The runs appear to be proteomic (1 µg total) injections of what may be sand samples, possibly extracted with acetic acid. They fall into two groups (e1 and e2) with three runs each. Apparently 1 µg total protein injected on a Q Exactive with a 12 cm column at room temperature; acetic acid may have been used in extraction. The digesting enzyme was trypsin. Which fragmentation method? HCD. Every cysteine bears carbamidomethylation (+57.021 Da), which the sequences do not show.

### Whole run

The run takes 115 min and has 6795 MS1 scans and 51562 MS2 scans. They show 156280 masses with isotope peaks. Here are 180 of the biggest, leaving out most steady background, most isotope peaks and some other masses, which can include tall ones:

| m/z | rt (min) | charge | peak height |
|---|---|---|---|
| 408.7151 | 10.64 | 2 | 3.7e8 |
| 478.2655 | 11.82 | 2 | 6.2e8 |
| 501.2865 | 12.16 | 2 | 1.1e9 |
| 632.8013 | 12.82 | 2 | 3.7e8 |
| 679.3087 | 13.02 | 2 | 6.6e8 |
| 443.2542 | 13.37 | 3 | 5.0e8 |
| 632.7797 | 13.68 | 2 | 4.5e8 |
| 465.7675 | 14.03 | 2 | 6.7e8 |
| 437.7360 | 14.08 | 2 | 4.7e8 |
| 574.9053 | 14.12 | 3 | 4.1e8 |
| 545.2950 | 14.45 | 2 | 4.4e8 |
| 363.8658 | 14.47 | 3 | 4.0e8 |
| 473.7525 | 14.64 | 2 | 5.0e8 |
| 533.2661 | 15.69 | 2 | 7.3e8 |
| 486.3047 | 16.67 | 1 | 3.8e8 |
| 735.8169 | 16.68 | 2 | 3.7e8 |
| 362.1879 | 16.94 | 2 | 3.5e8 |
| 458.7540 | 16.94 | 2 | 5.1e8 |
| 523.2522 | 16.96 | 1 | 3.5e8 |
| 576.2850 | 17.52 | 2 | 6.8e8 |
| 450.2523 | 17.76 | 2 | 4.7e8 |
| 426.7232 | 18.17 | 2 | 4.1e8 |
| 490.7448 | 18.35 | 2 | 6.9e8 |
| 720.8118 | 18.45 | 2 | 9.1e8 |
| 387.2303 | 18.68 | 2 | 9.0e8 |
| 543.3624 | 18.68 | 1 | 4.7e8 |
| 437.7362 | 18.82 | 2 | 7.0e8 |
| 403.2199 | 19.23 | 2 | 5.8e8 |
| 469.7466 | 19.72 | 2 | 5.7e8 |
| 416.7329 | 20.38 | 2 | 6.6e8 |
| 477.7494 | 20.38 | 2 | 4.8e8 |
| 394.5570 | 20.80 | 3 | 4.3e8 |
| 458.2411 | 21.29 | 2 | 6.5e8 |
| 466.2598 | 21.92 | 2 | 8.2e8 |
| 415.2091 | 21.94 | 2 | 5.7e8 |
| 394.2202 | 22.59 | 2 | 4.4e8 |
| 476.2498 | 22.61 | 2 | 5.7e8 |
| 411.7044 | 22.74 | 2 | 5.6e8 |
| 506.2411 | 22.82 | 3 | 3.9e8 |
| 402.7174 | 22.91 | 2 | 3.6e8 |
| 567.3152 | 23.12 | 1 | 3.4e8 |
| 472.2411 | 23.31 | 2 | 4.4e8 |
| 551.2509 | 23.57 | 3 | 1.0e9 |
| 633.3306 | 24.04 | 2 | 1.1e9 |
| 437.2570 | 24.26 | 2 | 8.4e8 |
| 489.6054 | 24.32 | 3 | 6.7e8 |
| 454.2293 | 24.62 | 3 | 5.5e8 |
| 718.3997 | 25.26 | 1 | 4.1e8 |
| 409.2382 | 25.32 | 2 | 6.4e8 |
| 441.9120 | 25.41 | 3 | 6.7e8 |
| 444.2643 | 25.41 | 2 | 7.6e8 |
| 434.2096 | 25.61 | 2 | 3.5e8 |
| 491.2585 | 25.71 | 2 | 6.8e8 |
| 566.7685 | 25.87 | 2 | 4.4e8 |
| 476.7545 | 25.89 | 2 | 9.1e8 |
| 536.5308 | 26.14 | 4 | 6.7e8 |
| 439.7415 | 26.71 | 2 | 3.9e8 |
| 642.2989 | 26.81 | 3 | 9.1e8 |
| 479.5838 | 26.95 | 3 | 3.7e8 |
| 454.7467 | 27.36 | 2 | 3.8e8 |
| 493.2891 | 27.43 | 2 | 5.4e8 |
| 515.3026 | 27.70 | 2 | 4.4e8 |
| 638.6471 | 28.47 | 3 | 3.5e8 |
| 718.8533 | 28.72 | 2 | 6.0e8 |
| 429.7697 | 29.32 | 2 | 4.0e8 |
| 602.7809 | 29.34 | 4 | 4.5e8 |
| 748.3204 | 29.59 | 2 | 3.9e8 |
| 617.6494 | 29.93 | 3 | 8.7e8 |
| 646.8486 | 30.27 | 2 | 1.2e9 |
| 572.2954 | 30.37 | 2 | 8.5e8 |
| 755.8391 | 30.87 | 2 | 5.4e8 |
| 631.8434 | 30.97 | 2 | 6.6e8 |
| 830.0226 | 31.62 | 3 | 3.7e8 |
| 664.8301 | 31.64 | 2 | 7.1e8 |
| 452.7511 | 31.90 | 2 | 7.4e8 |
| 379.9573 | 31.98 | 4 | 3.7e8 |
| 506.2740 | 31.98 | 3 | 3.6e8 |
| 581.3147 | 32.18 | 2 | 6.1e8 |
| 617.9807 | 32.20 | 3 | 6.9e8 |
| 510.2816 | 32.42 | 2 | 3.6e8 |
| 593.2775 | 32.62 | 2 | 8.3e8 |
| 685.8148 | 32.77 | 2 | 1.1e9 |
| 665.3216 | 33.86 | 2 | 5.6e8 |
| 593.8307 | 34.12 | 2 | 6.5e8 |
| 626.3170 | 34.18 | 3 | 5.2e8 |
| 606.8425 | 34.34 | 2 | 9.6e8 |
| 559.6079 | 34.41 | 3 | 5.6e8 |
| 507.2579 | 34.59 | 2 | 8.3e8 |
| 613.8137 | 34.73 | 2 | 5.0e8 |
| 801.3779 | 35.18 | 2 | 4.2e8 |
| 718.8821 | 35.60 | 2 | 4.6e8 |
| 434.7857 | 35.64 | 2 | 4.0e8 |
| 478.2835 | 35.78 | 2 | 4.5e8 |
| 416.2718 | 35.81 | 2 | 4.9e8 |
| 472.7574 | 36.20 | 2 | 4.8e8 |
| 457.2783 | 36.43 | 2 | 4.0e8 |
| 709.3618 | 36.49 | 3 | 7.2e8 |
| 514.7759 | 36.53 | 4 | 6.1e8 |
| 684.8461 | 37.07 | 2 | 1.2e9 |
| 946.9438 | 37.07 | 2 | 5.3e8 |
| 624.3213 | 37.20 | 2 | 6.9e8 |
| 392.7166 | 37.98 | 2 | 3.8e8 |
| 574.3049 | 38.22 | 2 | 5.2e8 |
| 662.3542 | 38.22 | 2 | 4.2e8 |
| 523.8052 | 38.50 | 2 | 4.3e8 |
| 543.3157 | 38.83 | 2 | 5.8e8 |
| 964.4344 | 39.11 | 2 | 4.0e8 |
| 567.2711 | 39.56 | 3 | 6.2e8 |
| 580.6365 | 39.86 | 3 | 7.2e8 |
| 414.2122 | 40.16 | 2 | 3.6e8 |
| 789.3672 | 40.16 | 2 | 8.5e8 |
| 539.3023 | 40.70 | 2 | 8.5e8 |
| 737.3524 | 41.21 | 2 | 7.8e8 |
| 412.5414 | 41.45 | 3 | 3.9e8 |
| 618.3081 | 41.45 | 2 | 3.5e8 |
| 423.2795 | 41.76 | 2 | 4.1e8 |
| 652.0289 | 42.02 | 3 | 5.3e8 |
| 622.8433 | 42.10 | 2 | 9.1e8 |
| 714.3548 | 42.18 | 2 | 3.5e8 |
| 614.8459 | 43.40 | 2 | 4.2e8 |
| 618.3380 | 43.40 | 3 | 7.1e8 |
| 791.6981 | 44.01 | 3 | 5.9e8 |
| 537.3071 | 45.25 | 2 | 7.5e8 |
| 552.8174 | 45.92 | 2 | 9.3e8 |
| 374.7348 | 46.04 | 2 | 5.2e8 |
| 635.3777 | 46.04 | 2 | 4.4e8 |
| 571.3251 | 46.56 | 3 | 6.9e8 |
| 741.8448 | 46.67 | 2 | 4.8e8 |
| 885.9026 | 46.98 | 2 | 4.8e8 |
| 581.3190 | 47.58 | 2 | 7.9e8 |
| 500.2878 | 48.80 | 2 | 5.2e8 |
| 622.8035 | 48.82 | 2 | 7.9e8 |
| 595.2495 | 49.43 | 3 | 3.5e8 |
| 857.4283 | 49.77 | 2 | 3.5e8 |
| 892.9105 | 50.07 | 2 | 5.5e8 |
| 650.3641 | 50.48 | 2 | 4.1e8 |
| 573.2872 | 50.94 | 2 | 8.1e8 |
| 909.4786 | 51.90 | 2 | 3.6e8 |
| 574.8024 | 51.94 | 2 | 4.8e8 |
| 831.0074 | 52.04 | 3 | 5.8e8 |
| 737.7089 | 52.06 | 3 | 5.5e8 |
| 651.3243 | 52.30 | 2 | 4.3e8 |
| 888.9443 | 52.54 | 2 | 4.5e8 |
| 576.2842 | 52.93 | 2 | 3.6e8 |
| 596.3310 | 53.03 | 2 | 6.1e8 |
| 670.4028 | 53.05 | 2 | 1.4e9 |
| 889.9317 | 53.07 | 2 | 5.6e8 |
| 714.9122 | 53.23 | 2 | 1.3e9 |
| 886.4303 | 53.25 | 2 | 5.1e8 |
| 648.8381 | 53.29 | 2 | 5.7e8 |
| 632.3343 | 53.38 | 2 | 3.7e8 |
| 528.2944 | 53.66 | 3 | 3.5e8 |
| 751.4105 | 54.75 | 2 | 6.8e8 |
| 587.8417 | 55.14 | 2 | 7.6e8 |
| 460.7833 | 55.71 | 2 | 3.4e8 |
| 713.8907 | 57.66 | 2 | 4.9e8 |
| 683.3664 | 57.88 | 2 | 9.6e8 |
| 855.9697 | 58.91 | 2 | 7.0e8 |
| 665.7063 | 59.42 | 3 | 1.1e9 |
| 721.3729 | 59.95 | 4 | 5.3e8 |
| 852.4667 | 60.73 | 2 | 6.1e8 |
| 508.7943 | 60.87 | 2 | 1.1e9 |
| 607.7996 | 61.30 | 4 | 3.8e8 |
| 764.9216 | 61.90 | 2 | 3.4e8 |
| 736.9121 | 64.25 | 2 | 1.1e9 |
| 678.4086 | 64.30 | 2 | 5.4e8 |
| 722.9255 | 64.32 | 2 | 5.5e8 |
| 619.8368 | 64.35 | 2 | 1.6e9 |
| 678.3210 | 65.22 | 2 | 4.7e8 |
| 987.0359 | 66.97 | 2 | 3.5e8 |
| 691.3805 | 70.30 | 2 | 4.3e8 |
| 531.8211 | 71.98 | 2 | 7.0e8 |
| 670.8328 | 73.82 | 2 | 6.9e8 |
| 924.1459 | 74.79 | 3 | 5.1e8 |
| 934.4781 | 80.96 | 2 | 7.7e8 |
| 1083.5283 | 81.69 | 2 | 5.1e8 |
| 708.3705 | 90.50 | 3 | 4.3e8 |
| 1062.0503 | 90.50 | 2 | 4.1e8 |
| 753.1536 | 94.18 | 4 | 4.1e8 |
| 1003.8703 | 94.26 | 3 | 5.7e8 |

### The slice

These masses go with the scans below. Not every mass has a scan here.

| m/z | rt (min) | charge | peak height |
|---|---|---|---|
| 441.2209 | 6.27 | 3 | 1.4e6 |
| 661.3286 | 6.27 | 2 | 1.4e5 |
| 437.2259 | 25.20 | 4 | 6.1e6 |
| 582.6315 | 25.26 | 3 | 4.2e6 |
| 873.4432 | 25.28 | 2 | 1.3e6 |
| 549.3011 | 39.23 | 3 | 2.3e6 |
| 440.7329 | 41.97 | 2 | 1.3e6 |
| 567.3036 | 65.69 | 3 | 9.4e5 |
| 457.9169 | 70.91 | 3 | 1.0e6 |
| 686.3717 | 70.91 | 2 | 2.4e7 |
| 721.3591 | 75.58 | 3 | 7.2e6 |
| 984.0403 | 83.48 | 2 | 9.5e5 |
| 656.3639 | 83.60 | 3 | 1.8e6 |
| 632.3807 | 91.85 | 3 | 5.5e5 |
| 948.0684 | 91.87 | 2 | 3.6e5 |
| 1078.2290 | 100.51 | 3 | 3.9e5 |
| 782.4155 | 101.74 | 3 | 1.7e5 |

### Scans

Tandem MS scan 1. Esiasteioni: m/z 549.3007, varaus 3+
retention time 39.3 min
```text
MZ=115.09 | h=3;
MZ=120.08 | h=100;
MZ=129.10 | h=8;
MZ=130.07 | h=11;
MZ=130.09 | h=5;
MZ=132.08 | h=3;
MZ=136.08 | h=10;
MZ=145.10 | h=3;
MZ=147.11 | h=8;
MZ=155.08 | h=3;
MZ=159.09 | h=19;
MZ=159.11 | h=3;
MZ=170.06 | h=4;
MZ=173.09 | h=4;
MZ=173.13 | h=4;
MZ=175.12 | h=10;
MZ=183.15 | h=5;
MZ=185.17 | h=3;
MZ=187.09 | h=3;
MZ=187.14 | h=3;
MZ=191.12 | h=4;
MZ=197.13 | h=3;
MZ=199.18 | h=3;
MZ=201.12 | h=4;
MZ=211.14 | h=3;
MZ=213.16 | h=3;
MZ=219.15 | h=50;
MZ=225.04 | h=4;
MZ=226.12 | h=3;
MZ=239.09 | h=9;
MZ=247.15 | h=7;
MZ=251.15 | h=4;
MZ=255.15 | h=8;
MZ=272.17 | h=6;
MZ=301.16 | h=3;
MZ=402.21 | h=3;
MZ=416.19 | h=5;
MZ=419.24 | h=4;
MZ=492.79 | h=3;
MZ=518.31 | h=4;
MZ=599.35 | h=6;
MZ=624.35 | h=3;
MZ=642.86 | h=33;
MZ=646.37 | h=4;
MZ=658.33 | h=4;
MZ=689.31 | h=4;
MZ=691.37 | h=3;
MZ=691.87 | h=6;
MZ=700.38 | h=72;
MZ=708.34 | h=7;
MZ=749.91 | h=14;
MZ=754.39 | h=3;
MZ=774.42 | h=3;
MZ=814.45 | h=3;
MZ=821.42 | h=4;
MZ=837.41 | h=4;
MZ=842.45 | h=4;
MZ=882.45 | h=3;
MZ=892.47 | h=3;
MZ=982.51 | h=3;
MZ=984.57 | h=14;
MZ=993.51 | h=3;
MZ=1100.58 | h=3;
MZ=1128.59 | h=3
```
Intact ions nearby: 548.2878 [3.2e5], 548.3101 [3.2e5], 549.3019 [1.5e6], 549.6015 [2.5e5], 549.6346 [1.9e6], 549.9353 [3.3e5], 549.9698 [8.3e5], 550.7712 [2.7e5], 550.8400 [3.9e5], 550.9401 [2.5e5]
Interpreted peaks:
* 175.12 = y1
* 272.17 = y2
* 419.24 = y3
* 518.31 = y4
* 646.37 = y5
* 774.42 = y6
* 984.57 = y8
* 492.79 = y8++
* 599.35 = y10++
* 642.86 = y11++
* 700.38 = y12++
* 749.91 = y13++
* 247.15 = b2
* 1128.59 = b10
* 255.15 = y2-NH3
* 402.21 = y3-NH3
* 691.37 = y12-H2O++
* 691.87 = y12-NH3++
* 982.51 = b9-H2O
* 219.15 = a2
* 1100.58 = a10
* 183.15 = PI-CO internal
* 211.14 = PI internal
* 301.16 = SGR internal
* 416.19 = DSGR internal
* 120.08 = Imm-F
Candidate sequences:
1) FVDSGRPIQQVFPR [99%]
Probably mixed in: FAGRPELAWTATAIGEHHTK [z=4] - y1 147.11, b6 658.33, y6 708.34, y7 821.42, b8 842.45, y8 892.47, y9 993.51

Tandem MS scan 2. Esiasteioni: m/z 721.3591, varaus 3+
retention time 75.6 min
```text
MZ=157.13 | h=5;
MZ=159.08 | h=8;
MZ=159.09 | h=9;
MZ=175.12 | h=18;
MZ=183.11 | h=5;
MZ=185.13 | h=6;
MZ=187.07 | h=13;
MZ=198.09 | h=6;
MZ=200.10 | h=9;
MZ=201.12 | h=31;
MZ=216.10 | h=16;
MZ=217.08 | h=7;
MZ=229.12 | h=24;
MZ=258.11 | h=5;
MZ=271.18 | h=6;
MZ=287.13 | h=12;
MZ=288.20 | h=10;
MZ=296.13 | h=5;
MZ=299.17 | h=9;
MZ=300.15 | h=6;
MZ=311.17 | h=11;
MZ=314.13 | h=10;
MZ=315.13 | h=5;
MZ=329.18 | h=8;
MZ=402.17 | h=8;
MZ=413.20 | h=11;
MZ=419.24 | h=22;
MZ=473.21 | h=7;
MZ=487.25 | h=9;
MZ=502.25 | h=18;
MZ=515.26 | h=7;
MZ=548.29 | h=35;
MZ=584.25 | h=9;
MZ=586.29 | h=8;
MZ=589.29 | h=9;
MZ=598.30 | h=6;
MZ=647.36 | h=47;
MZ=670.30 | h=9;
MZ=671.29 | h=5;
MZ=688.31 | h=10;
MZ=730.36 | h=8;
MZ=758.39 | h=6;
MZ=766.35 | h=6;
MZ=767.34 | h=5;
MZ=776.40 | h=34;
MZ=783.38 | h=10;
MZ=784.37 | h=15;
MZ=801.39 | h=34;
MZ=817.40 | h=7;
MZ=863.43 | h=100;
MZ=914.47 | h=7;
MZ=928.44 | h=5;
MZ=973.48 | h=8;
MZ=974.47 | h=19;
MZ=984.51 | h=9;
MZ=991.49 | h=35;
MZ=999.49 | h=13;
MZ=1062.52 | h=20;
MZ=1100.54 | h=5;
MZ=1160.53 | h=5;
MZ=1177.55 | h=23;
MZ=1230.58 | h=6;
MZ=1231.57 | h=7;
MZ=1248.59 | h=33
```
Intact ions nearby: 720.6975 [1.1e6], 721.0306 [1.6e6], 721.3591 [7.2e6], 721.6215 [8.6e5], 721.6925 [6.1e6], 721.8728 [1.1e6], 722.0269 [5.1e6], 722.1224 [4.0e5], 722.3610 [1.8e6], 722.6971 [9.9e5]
Interpreted peaks:
* 175.12 = y1
* 288.20 = y2
* 419.24 = y3
* 548.29 = y4
* 647.36 = y5
* 776.40 = y6
* 863.43 = y7
* 991.49 = y8
* 1062.52 = y9
* 1177.55 = y10
* 589.29 = y10++
* 1248.59 = y11
* 201.12 = b2
* 329.18 = b3
* 515.26 = b4
* 730.36 = b6
* 801.39 = b7
* 914.47 = b8
* 1100.54 = b10
* 271.18 = y2-NH3
* 758.39 = y6-H2O
* 973.48 = y8-H2O
* 974.47 = y8-NH3
* 487.25 = y8-H2O++
* 1160.53 = y10-NH3
* 1230.58 = y11-H2O
* 1231.57 = y11-NH3
* 183.11 = b2-H2O
* 311.17 = b3-H2O
* 598.30 = b5-H2O
* 783.38 = b7-H2O
* 784.37 = b7-NH3
* 157.13 = AI-CO internal
* 159.08 = AD-CO internal
* 185.13 = AI internal
* 187.07 = AD internal
* 198.09 = SQ-H2O internal
* 200.10 = AQ internal
* 216.10 = SQ internal
* 217.08 = SE internal
* 229.12 = EV internal
* 258.11 = ADA internal
* 287.13 = TNA internal
* 299.17 = NAI internal
* 300.15 = IAD internal
* 315.13 = DAQ internal
* 473.21 = WTNA internal
* 159.09 = Imm-W
Candidate sequences:
1) ISQWTNAIADAQSEVEMLR [99%]

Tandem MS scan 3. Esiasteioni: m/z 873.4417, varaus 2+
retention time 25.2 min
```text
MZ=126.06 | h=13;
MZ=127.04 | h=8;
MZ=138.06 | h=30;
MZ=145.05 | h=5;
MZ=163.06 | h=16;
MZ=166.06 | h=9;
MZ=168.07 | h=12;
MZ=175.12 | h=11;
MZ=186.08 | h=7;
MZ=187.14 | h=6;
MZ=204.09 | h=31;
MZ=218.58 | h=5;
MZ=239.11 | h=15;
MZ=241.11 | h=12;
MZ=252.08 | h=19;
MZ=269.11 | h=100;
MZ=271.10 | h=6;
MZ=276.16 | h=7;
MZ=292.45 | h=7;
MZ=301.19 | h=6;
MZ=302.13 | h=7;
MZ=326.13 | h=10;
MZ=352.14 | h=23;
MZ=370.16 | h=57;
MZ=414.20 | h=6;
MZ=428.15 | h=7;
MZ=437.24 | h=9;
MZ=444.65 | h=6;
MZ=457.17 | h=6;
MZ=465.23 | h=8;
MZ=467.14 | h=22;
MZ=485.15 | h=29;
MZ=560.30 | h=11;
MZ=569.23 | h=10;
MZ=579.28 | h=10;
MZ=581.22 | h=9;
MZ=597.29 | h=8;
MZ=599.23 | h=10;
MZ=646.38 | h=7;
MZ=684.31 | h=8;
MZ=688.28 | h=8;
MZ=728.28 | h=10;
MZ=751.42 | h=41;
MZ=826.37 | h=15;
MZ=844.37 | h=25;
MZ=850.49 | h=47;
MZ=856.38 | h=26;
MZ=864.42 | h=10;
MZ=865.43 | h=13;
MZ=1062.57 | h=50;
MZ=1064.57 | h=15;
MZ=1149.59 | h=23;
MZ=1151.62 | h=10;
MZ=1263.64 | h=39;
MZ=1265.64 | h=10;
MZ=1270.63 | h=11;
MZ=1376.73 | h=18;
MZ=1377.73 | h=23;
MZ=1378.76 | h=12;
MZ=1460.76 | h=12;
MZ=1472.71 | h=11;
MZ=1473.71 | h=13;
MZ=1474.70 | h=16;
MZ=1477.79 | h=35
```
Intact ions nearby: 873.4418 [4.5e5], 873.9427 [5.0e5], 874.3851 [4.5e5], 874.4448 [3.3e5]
Interpreted peaks:
* 175.12 = y1
* 751.42 = y7
* 850.49 = y8
* 1062.57 = y10
* 1149.59 = y11
* 1263.64 = y12
* 1376.73 = y13
* 1477.79 = y14
* 269.11 = b2
* 370.16 = b3
* 597.29 = b5
* 684.31 = b6
* 1460.76 = y14-NH3
* 352.14 = b3-H2O
* 465.23 = b4-H2O
* 579.28 = b5-H2O
* 241.11 = a2
* 864.42 = p-H2O++
* 239.11 = HT internal
* 1377.73 = y13 M+1
Candidate sequences:
1) MHTINSPDVPSAHAIR [99%]

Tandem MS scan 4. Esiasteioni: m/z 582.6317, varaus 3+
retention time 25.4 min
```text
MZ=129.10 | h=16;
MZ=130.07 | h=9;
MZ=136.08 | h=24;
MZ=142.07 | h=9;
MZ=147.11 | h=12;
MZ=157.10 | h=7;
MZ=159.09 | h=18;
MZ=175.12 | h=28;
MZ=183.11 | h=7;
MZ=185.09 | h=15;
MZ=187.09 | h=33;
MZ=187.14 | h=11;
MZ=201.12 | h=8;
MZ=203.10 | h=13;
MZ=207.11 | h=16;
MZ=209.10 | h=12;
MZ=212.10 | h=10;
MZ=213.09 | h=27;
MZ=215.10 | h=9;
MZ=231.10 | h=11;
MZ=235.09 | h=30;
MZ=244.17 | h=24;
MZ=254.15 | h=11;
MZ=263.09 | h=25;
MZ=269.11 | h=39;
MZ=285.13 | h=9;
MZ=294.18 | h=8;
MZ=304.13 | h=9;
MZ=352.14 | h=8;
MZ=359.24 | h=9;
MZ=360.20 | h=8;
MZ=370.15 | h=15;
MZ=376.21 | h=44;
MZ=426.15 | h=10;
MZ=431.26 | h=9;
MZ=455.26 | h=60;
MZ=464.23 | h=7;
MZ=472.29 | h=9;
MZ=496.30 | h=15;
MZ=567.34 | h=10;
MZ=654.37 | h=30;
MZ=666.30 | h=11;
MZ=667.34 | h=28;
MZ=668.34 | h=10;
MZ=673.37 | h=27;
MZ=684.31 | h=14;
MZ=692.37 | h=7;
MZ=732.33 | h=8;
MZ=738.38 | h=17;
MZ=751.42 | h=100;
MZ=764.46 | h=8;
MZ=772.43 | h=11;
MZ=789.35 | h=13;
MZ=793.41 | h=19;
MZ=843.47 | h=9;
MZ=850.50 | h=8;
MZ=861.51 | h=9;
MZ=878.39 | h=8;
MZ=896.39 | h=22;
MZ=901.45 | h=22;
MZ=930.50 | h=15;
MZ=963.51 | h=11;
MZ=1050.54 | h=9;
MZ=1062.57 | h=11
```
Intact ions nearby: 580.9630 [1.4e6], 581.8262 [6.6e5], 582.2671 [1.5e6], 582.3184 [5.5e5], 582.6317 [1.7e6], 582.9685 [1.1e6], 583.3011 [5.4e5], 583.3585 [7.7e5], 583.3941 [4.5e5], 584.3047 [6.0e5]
The same neutral mass as scan 3, in a different charge state and at about the same time. Recurring here: scan 3's b2, b3, b6, y1, y7, y8 and y10.
Interpreted peaks:
* 175.12 = y1
* 359.24 = y3
* 496.30 = y4
* 567.34 = y5
* 654.37 = y6
* 751.42 = y7
* 376.21 = y7++
* 850.50 = y8
* 1062.57 = y10
* 269.11 = b2
* 370.15 = b3
* 684.31 = b6
* 896.39 = b8
* 352.14 = b3-H2O
* 666.30 = b6-H2O
* 878.39 = b8-H2O
* 464.23 = PSAHA internal
Candidate sequences:
1) MHTINSPDVPSAHAIR [99%]

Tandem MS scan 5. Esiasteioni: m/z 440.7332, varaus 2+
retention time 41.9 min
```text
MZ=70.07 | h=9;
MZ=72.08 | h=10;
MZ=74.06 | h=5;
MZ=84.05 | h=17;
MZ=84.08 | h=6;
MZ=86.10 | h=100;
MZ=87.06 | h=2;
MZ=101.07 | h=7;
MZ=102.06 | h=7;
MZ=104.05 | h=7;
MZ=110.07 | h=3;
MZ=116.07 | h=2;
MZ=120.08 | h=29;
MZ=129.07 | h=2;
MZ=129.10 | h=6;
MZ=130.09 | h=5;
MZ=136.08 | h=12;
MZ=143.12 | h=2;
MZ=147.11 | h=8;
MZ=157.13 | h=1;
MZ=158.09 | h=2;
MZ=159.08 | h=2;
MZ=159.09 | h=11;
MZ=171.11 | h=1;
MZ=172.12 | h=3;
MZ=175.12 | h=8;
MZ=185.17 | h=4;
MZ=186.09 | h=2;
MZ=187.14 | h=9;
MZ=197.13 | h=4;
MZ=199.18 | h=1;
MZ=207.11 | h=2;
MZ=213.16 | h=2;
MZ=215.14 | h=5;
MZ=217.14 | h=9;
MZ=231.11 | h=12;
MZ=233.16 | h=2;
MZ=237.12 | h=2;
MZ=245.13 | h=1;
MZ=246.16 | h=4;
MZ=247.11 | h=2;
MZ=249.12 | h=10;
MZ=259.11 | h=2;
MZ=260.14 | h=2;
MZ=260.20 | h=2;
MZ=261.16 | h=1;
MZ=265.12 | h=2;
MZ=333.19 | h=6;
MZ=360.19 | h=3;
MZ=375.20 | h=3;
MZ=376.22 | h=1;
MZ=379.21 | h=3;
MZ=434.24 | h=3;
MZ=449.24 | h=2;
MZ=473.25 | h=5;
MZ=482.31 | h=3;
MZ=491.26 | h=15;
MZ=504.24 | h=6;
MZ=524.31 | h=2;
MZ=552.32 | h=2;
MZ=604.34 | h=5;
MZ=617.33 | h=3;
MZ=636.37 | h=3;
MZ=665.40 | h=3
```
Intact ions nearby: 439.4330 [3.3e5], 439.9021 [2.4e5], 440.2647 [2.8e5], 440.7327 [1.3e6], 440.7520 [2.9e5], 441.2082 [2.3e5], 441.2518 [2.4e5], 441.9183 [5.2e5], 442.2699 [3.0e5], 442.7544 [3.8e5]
Interpreted peaks:
* 147.11 = y1
* 333.19 = y2
* 434.24 = y3
* 491.26 = y4
* 604.34 = y5
* 129.10 = y1-H2O
* 130.09 = y1-NH3
* 473.25 = y4-H2O
* 259.11 = b2-H2O
* 102.06 = a1
* 249.12 = a2
* 143.12 = LG-CO internal
* 159.08 = GT internal
* 171.11 = LG internal
* 233.16 = FL-CO internal
* 261.16 = FL internal
* 74.06 = Imm-T
* 84.05 = Imm-E-H2O
* 84.08 = Imm-K-NH3
* 86.10 = Imm-L/I
* 120.08 = Imm-F
* 159.09 = Imm-W
Candidate sequences:
1) EFLGTWK [99%]
Probably mixed in: YTLAQQLEEAR [z=3] - y1 175.12, y2 246.16, b2 265.12, y3 375.20, b4 449.24, y4 504.24, y5 617.33

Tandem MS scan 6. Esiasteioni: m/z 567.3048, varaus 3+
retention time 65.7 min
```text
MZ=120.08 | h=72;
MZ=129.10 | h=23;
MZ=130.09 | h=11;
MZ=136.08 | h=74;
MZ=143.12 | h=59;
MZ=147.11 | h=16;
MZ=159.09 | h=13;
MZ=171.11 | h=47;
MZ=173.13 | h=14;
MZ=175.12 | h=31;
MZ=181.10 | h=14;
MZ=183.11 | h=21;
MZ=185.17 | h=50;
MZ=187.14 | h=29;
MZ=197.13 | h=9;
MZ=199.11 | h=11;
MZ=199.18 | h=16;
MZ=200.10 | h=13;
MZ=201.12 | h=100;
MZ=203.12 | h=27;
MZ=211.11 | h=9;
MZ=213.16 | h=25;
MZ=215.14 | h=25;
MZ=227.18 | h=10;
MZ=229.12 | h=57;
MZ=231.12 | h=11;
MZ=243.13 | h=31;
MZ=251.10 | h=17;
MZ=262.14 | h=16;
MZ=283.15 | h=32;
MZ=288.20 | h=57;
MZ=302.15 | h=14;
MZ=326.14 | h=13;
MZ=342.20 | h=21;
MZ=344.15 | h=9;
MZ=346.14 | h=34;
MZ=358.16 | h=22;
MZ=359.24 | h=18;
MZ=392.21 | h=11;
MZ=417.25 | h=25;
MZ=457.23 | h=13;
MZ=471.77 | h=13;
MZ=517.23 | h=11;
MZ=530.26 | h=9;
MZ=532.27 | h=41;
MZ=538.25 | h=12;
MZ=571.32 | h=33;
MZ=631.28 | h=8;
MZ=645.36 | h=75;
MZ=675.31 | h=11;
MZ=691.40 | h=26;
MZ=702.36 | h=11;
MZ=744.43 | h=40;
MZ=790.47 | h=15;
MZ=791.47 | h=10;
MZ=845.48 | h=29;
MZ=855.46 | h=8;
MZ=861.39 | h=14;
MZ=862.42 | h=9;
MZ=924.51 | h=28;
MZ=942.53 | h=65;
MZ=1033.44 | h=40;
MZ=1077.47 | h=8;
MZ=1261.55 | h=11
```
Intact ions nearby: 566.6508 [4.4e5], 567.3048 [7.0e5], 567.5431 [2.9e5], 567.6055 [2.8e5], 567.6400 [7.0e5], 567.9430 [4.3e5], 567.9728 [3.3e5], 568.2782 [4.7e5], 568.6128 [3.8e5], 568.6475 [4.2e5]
Interpreted peaks:
* 175.12 = y1
* 288.20 = y2
* 417.25 = y3
* 532.27 = y4
* 645.36 = y5
* 744.43 = y6
* 845.48 = y7
* 942.53 = y8
* 471.77 = y8++
* 171.11 = b2
* 302.15 = b3
* 924.51 = y8-H2O
* 143.12 = a2
* 346.14 = MVD internal
* 358.16 = DLE internal
* 457.23 = VDLE internal
Candidate sequences:
1) AVMVDLEPTVIDEIR [99%]
Probably mixed in: VLEVDIGDWHFEDK [z=3] - y1 147.11, b2 213.16, y2 262.14, b3 342.20, y4 538.25, y5 675.31, y6 861.39, y8 1033.44, y10 1261.55

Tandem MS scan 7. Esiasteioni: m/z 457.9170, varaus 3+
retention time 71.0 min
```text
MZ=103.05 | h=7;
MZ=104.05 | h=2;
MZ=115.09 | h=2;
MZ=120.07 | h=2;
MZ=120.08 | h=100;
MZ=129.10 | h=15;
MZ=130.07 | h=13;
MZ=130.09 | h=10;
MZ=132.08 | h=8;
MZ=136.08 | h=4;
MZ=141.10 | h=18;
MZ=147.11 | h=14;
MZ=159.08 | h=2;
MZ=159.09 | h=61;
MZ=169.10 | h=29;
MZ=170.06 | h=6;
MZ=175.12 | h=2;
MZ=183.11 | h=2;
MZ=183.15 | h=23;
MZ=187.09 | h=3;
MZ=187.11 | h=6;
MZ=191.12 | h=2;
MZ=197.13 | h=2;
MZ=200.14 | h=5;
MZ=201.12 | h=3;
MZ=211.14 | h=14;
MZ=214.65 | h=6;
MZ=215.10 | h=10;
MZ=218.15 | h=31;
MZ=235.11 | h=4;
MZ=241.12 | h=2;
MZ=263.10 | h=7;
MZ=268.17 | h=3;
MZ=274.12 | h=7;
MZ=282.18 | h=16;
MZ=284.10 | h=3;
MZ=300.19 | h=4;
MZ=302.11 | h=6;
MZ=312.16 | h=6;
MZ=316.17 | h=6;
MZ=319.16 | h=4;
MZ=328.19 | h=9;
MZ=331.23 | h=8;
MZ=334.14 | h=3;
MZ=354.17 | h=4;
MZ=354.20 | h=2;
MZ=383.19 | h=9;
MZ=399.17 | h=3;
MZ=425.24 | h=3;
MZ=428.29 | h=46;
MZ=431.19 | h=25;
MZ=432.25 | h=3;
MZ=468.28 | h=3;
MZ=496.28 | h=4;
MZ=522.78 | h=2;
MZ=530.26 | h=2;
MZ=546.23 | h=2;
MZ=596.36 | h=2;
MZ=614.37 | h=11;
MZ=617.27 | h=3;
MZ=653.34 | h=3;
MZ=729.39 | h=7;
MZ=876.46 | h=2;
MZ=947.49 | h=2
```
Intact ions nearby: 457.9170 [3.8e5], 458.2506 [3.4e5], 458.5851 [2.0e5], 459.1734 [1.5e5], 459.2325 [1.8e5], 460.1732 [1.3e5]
Interpreted peaks:
* 147.11 = y1
* 218.15 = y2
* 331.23 = y3
* 428.29 = y4
* 214.65 = y4++
* 614.37 = y5
* 729.39 = y6
* 876.46 = y7
* 947.49 = y8
* 522.78 = y9++
* 215.10 = b2
* 328.19 = b3
* 425.24 = b4
* 496.28 = b5
* 129.10 = y1-H2O
* 130.09 = y1-NH3
* 200.14 = y2-H2O
* 201.12 = y2-NH3
* 187.11 = a2
* 300.19 = a3
* 468.28 = a5
* 141.10 = PA-CO internal
* 169.10 = PA internal
* 183.15 = IP-CO internal
* 211.14 = IP internal
* 235.11 = FD-CO internal
* 263.10 = FD internal
* 274.12 = DW-CO internal
* 282.18 = IPA internal
* 302.11 = DW internal
* 316.17 = PAF internal
* 334.14 = AFD internal
* 399.17 = DWP internal
* 431.19 = PAFD internal
* 546.23 = FDWP internal
* 617.27 = PAFDW internal
* 120.08 = Imm-F
* 159.09 = Imm-W
Candidate sequences:
1) VDIPAFDWPIAK [99%]

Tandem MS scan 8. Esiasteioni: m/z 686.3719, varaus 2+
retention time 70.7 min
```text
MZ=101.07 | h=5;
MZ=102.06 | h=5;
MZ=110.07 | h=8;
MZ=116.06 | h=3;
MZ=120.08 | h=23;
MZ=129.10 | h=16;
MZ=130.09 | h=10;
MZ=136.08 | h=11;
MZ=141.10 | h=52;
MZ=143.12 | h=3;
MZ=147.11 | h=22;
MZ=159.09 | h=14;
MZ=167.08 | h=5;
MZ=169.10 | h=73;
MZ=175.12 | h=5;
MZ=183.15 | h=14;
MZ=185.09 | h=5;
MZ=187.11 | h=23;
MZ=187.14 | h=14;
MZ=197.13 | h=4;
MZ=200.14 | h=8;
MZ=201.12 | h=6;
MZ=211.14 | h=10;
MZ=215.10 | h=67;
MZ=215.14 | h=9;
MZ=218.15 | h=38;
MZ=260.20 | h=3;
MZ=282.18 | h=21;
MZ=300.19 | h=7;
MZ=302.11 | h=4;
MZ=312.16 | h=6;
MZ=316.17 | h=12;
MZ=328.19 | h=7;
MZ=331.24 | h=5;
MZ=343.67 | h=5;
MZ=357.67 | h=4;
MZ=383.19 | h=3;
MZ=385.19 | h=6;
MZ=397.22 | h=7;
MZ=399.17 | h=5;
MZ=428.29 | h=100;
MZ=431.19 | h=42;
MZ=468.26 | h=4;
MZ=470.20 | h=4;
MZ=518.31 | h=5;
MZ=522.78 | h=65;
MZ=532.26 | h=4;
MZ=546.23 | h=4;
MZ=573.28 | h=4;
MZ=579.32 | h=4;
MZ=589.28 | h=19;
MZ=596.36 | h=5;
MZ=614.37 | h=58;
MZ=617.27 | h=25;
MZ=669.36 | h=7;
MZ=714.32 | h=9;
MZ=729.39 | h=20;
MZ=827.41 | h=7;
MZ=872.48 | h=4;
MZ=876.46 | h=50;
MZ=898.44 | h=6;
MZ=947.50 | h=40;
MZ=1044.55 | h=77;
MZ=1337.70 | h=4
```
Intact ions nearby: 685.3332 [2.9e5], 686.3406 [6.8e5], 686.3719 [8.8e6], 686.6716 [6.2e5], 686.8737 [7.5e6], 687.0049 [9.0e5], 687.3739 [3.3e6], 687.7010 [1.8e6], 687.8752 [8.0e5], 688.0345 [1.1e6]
Same neutral mass as scan 7, at another charge and at about the same time. Shared peaks include that scan's y2, y3, y4, y5, y6, y7, y8 and y9++.
Interpreted peaks:
* 147.11 = y1
* 218.15 = y2
* 331.24 = y3
* 428.29 = y4
* 614.37 = y5
* 729.39 = y6
* 876.46 = y7
* 947.50 = y8
* 1044.55 = y9
* 522.78 = y9++
* 579.32 = y10++
* 215.10 = b2
* 328.19 = b3
* 129.10 = y1-H2O
* 130.09 = y1-NH3
* 200.14 = y2-H2O
* 201.12 = y2-NH3
* 187.11 = a2
* 300.19 = a3
* 141.10 = PA-CO internal
* 169.10 = PA internal
* 183.15 = IP-CO internal
* 211.14 = IP internal
* 282.18 = IPA internal
* 302.11 = DW internal
* 316.17 = PAF internal
* 397.22 = WPI internal
* 399.17 = DWP internal
* 431.19 = PAFD internal
* 468.26 = WPIA internal
* 546.23 = FDWP internal
* 617.27 = PAFDW internal
* 714.32 = PAFDWP internal
* 120.08 = Imm-F
* 159.09 = Imm-W
Candidate sequences:
1) VDIPAFDWPIAK [99%]

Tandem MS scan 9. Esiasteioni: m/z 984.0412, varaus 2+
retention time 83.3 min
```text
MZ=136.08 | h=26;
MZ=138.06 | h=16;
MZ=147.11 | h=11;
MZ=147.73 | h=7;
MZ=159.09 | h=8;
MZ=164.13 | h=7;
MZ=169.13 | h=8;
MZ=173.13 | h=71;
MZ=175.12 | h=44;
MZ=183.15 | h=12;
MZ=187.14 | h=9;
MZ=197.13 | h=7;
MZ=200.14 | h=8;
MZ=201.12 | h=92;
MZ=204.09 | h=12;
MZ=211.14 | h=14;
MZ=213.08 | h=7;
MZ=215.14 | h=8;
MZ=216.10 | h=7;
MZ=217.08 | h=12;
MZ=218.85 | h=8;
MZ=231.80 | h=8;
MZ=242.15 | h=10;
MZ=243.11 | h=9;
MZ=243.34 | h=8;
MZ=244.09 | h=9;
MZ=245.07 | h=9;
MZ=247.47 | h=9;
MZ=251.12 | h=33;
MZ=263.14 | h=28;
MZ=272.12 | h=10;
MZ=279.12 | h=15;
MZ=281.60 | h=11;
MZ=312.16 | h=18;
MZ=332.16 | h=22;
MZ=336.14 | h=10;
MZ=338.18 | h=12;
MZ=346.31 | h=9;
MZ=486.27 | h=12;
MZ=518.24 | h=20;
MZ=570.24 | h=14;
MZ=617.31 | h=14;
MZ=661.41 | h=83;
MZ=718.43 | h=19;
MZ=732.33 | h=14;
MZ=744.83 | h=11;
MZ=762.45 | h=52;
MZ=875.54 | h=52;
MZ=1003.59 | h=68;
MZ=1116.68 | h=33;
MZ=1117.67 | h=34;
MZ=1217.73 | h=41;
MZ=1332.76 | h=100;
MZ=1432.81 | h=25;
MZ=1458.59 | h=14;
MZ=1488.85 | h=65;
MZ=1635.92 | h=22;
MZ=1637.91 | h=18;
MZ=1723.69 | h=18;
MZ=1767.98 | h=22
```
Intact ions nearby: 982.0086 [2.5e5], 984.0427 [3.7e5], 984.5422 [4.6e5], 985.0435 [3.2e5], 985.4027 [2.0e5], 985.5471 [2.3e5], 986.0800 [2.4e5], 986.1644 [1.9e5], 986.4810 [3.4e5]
Interpreted peaks:
* 175.12 = y1
* 338.18 = y2
* 661.41 = y5
* 762.45 = y6
* 875.54 = y7
* 1003.59 = y8
* 1116.68 = y9
* 1217.73 = y10
* 1332.76 = y11
* 1488.85 = y13
* 1635.92 = y14
* 201.12 = b2
* 332.16 = b3
* 518.24 = b5-H2O
* 617.31 = b6-H2O
* 732.33 = b7-H2O
* 173.13 = a2
* 183.15 = PL-CO internal
* 187.14 = TL-CO internal
* 197.13 = TL-H2O internal
* 211.14 = PL internal
* 215.14 = TL internal
* 217.08 = DT internal
* 242.15 = LQ internal
* 251.12 = MF-CO internal
* 272.12 = GVD internal
* 279.12 = MF internal
* 336.14 = MFG internal
* 136.08 = Imm-Y
Candidate sequences:
1) TVMFGVDTLQLTPLLYR [99%]

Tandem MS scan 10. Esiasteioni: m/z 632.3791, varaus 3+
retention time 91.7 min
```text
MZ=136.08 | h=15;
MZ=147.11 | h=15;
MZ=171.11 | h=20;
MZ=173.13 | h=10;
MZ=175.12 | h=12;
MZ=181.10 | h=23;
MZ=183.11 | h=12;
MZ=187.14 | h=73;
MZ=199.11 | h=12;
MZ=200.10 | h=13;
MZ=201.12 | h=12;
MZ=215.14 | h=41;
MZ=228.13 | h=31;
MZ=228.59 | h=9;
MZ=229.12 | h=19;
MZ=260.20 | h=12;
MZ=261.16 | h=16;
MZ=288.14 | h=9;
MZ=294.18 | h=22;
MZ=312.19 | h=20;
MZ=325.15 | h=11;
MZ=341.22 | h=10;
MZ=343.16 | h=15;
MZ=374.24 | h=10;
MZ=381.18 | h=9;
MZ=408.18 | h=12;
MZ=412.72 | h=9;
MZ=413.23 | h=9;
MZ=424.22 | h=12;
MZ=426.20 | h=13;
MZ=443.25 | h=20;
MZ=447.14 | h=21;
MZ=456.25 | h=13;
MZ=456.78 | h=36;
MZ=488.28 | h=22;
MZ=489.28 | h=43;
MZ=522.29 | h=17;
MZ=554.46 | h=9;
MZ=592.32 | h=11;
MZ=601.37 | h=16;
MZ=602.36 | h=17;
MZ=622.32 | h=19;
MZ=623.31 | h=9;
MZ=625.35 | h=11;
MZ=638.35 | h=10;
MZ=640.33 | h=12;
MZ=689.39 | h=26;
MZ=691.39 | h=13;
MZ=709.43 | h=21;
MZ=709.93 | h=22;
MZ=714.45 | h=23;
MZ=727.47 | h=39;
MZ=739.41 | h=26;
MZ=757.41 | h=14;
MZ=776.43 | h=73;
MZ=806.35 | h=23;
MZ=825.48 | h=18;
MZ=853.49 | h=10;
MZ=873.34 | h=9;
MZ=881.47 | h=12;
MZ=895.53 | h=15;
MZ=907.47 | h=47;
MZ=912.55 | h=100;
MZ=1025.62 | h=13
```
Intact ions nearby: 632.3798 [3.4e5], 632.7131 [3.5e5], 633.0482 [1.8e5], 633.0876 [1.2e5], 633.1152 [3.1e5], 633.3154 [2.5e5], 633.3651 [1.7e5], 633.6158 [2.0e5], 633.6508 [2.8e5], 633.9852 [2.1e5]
Interpreted peaks:
* 147.11 = y1
* 261.16 = y2
* 374.24 = y3
* 488.28 = y4
* 601.37 = y5
* 714.45 = y6
* 912.55 = y8
* 456.78 = y8++
* 215.14 = b2
* 443.25 = b4
* 757.41 = b7
* 895.53 = y8-NH3
* 739.41 = b7-H2O
* 187.14 = a2
* 294.18 = IPT-H2O internal
* 312.19 = IPT internal
* 341.22 = LLN internal
* 456.25 = VELN internal
Candidate sequences:
1) TLVELNSIIPTLLNLNK [99%]

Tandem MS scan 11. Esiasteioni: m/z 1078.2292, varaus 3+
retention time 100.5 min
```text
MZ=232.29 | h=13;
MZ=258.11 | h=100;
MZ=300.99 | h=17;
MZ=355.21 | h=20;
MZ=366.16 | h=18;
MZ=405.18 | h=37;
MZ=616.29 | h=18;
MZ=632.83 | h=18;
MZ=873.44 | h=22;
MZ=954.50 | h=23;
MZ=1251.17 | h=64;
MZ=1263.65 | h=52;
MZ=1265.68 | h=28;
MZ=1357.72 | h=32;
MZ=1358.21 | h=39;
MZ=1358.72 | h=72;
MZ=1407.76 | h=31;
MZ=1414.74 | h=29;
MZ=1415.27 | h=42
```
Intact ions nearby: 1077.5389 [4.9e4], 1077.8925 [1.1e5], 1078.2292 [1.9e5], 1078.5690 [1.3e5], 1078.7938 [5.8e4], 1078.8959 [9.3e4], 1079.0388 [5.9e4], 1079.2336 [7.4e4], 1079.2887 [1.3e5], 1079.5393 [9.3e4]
Interpreted peaks:
* 355.21 = y3
* 954.50 = y8
* 1251.17 = y23++
* 1357.72 = y25++
* 258.11 = b3
* 405.18 = b4
* 1263.65 = y11-NH3
* 366.16 = NHN internal
Candidate sequences:
1) DAAFLNVGSLELAANHNITQVVDILEEHAK selected as M+1 [45%]
2) DAAFLN[Deamidated]VGSLELAANHNITQVVDILEEHAK [10%]
3) other [45%]
The 1 Da shift has two readings: isotope or deamidation.

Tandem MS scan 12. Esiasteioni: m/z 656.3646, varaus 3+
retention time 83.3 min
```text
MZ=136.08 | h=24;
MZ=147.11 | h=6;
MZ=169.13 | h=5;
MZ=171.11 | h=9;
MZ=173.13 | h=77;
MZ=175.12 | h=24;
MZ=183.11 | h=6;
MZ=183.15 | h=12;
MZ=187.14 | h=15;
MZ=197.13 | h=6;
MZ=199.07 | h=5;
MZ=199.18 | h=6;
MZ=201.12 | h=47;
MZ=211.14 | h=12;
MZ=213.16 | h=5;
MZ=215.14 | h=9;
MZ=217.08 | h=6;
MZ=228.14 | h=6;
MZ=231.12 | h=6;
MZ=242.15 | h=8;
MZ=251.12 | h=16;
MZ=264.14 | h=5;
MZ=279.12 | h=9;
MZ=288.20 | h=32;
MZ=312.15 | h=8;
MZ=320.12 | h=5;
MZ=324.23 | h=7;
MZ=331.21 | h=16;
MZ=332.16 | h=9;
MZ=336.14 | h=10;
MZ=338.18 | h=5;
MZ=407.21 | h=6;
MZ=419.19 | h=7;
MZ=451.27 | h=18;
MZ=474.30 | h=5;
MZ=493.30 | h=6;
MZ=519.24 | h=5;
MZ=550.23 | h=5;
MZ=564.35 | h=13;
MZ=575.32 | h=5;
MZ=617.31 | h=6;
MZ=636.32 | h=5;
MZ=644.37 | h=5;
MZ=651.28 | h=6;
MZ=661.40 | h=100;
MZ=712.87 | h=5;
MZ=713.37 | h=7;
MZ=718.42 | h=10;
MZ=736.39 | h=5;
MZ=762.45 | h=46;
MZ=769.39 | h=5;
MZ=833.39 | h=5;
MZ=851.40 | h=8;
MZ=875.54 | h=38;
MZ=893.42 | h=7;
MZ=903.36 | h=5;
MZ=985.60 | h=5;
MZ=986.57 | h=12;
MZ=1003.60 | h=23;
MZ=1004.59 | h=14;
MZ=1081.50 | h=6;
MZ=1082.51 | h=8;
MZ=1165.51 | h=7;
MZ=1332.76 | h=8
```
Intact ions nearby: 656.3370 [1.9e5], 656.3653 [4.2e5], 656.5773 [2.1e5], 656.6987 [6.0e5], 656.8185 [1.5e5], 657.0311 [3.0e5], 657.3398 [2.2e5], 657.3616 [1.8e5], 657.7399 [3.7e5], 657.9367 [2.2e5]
The same neutral mass as scan 9, in a different charge state and at about the same time. Recurring here: that scan's b3, y1, y2, y5, y6, y7, y8 and y11.
Interpreted peaks:
* 175.12 = y1
* 338.18 = y2
* 451.27 = y3
* 564.35 = y4
* 661.40 = y5
* 331.21 = y5++
* 762.45 = y6
* 875.54 = y7
* 1003.60 = y8
* 1332.76 = y11
* 201.12 = b2
* 332.16 = b3
* 851.40 = b8
* 644.37 = y5-NH3
* 985.60 = y8-H2O
* 986.57 = y8-NH3
* 493.30 = y8-H2O++
* 183.11 = b2-H2O
* 617.31 = b6-H2O
* 833.39 = b8-H2O
* 173.13 = a2
* 183.15 = PL-CO internal
* 187.14 = TL-CO internal
* 197.13 = TL-H2O internal
* 199.07 = DT-H2O internal
* 211.14 = PL internal
* 215.14 = TL internal
* 217.08 = DT internal
* 231.12 = VM internal
* 242.15 = LQ internal
* 251.12 = MF-CO internal
* 279.12 = MF internal
* 324.23 = PLL internal
* 336.14 = MFG internal
* 419.19 = FGVD internal
* 136.08 = Imm-Y
Candidate sequences:
1) TVMFGVDTLQLTPLLYR [99%]

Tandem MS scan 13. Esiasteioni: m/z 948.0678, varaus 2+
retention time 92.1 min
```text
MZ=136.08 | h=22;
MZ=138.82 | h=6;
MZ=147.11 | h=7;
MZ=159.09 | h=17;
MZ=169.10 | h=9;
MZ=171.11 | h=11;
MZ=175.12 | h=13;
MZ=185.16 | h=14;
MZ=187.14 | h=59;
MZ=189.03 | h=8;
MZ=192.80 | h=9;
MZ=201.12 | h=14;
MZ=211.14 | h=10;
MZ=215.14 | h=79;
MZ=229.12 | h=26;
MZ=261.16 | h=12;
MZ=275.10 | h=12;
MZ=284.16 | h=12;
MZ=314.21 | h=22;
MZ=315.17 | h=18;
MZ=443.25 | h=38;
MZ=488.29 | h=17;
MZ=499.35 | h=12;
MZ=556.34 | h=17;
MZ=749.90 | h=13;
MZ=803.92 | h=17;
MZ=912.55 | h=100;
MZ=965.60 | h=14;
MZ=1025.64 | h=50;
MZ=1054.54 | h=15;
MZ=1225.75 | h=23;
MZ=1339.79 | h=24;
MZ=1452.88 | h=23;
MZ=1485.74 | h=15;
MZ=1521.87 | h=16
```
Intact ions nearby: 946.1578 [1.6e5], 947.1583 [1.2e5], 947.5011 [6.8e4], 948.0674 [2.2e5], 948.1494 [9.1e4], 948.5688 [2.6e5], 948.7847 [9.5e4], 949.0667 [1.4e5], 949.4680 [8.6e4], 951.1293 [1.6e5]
Same neutral mass as scan 10, in a different charge state and at about the same time. The peaks in common include that scan's b2, b4, y1, y2, y4 and y8.
Interpreted peaks:
* 147.11 = y1
* 261.16 = y2
* 488.29 = y4
* 912.55 = y8
* 1025.64 = y9
* 1225.75 = y11
* 1339.79 = y12
* 1452.88 = y13
* 215.14 = b2
* 314.21 = b3
* 443.25 = b4
* 556.34 = b5
* 1521.87 = b14
* 187.14 = a2
* 201.12 = SI internal
* 211.14 = IP internal
* 229.12 = VE internal
* 315.17 = LNS internal
Candidate sequences:
1) TLVELNSIIPTLLNLNK [99%]

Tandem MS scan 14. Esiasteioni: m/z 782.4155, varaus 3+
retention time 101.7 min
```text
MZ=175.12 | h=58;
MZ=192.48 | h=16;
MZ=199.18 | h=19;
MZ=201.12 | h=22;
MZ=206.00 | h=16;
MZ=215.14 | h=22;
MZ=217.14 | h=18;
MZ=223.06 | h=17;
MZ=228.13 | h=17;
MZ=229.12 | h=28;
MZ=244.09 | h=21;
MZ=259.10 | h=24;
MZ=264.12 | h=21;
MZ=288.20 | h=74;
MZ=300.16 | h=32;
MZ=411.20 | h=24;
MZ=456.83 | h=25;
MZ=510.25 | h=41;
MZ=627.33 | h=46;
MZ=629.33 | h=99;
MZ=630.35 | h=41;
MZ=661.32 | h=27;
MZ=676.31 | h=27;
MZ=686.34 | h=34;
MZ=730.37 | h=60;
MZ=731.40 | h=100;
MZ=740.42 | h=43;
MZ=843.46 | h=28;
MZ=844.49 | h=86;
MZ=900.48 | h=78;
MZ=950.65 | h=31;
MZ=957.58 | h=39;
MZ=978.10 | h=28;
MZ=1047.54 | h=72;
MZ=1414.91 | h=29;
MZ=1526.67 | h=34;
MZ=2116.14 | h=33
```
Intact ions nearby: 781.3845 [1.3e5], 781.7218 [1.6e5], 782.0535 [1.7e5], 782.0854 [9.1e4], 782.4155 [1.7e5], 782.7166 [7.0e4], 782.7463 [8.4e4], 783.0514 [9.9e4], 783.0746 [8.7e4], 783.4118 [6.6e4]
Interpreted peaks:
* 175.12 = y1
* 288.20 = y2
* 629.33 = y5
* 730.37 = y6
* 843.46 = y7
* 900.48 = y8
* 1047.54 = y9
* 300.16 = b3
* 627.33 = b6
* 740.42 = b7
* 510.25 = b5-H2O
* 201.12 = LD-CO internal
* 215.14 = LT internal
* 229.12 = LD internal
Candidate sequences:
1) EGILDVIPESMLFGLTPEDLR selected as M+1 [99%]

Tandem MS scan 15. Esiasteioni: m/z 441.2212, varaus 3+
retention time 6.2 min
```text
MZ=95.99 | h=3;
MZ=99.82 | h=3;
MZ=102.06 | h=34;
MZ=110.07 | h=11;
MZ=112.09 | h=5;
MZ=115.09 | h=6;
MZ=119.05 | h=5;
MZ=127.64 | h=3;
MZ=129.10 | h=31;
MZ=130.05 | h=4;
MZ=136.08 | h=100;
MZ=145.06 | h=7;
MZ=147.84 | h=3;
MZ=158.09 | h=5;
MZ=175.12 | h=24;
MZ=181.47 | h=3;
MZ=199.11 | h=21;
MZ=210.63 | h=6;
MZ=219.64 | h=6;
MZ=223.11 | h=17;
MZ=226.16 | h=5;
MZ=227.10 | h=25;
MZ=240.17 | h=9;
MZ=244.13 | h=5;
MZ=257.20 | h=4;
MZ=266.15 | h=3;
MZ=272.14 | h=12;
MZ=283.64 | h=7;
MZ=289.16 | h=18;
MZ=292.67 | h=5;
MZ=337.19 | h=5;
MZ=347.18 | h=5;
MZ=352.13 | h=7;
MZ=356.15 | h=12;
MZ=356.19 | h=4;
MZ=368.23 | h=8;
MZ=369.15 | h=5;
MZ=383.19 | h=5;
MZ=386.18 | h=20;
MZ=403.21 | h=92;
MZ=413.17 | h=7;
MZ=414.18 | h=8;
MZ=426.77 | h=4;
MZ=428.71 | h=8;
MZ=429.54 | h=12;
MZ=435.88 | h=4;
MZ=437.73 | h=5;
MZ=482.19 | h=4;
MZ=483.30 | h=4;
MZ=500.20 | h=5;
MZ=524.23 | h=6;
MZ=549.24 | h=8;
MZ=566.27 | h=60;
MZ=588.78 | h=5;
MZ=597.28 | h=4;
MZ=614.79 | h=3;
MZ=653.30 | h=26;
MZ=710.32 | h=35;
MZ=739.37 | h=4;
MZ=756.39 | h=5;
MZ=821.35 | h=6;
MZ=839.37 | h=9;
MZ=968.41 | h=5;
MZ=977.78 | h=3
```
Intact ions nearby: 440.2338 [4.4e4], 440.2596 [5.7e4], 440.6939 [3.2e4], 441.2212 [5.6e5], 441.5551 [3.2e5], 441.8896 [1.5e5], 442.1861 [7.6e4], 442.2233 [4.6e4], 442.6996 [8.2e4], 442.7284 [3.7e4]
Interpreted peaks:
* 175.12 = y1
* 289.16 = y2
* 403.21 = y3
* 566.27 = y4
* 283.64 = y4++
* 653.30 = y5
* 710.32 = y6
* 839.37 = y7
* 968.41 = y8
* 597.28 = y10++
* 257.20 = b2
* 129.10 = b2++
* 483.30 = b4
* 756.39 = b7
* 158.09 = y1-NH3
* 272.14 = y2-NH3
* 386.18 = y3-NH3
* 549.24 = y4-NH3
* 821.35 = y7-H2O
* 524.23 = y9-H2O++
* 240.17 = b2-NH3
* 739.37 = b7-NH3
* 145.06 = GS internal
* 199.11 = PE-CO internal
* 226.16 = KP internal
* 227.10 = PE internal
* 356.15 = PEE internal
* 413.17 = PEEG internal
* 102.06 = Imm-E
* 112.09 = Imm-R-NH3
* 136.08 = Imm-Y
Candidate sequences:
1) KKPEEGSYNNR [99%]

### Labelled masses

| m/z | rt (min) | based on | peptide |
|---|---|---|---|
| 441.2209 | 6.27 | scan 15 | KKPEEGSYNNR |
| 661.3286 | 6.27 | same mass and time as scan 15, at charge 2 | KKPEEGSYNNR |
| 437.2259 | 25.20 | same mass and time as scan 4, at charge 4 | MHTINSPDVPSAHAIR |
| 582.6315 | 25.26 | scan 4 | MHTINSPDVPSAHAIR |
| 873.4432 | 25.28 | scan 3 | MHTINSPDVPSAHAIR |
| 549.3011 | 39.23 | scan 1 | FVDSGRPIQQVFPR |
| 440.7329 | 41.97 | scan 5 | EFLGTWK |
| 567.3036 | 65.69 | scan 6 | AVMVDLEPTVIDEIR |
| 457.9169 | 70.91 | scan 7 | VDIPAFDWPIAK |
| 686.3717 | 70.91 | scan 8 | VDIPAFDWPIAK |
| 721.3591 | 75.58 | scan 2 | ISQWTNAIADAQSEVEMLR |
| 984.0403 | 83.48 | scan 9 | TVMFGVDTLQLTPLLYR |
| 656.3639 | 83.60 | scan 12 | TVMFGVDTLQLTPLLYR |
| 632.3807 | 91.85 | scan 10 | TLVELNSIIPTLLNLNK |
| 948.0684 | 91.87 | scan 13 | TLVELNSIIPTLLNLNK |
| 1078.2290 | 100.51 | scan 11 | DAAFLNVGSLELAANHNITQVVDILEEHAK selected as M+1 (only a guess) |
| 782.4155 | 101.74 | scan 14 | EGILDVIPESMLFGLTPEDLR selected as M+1 |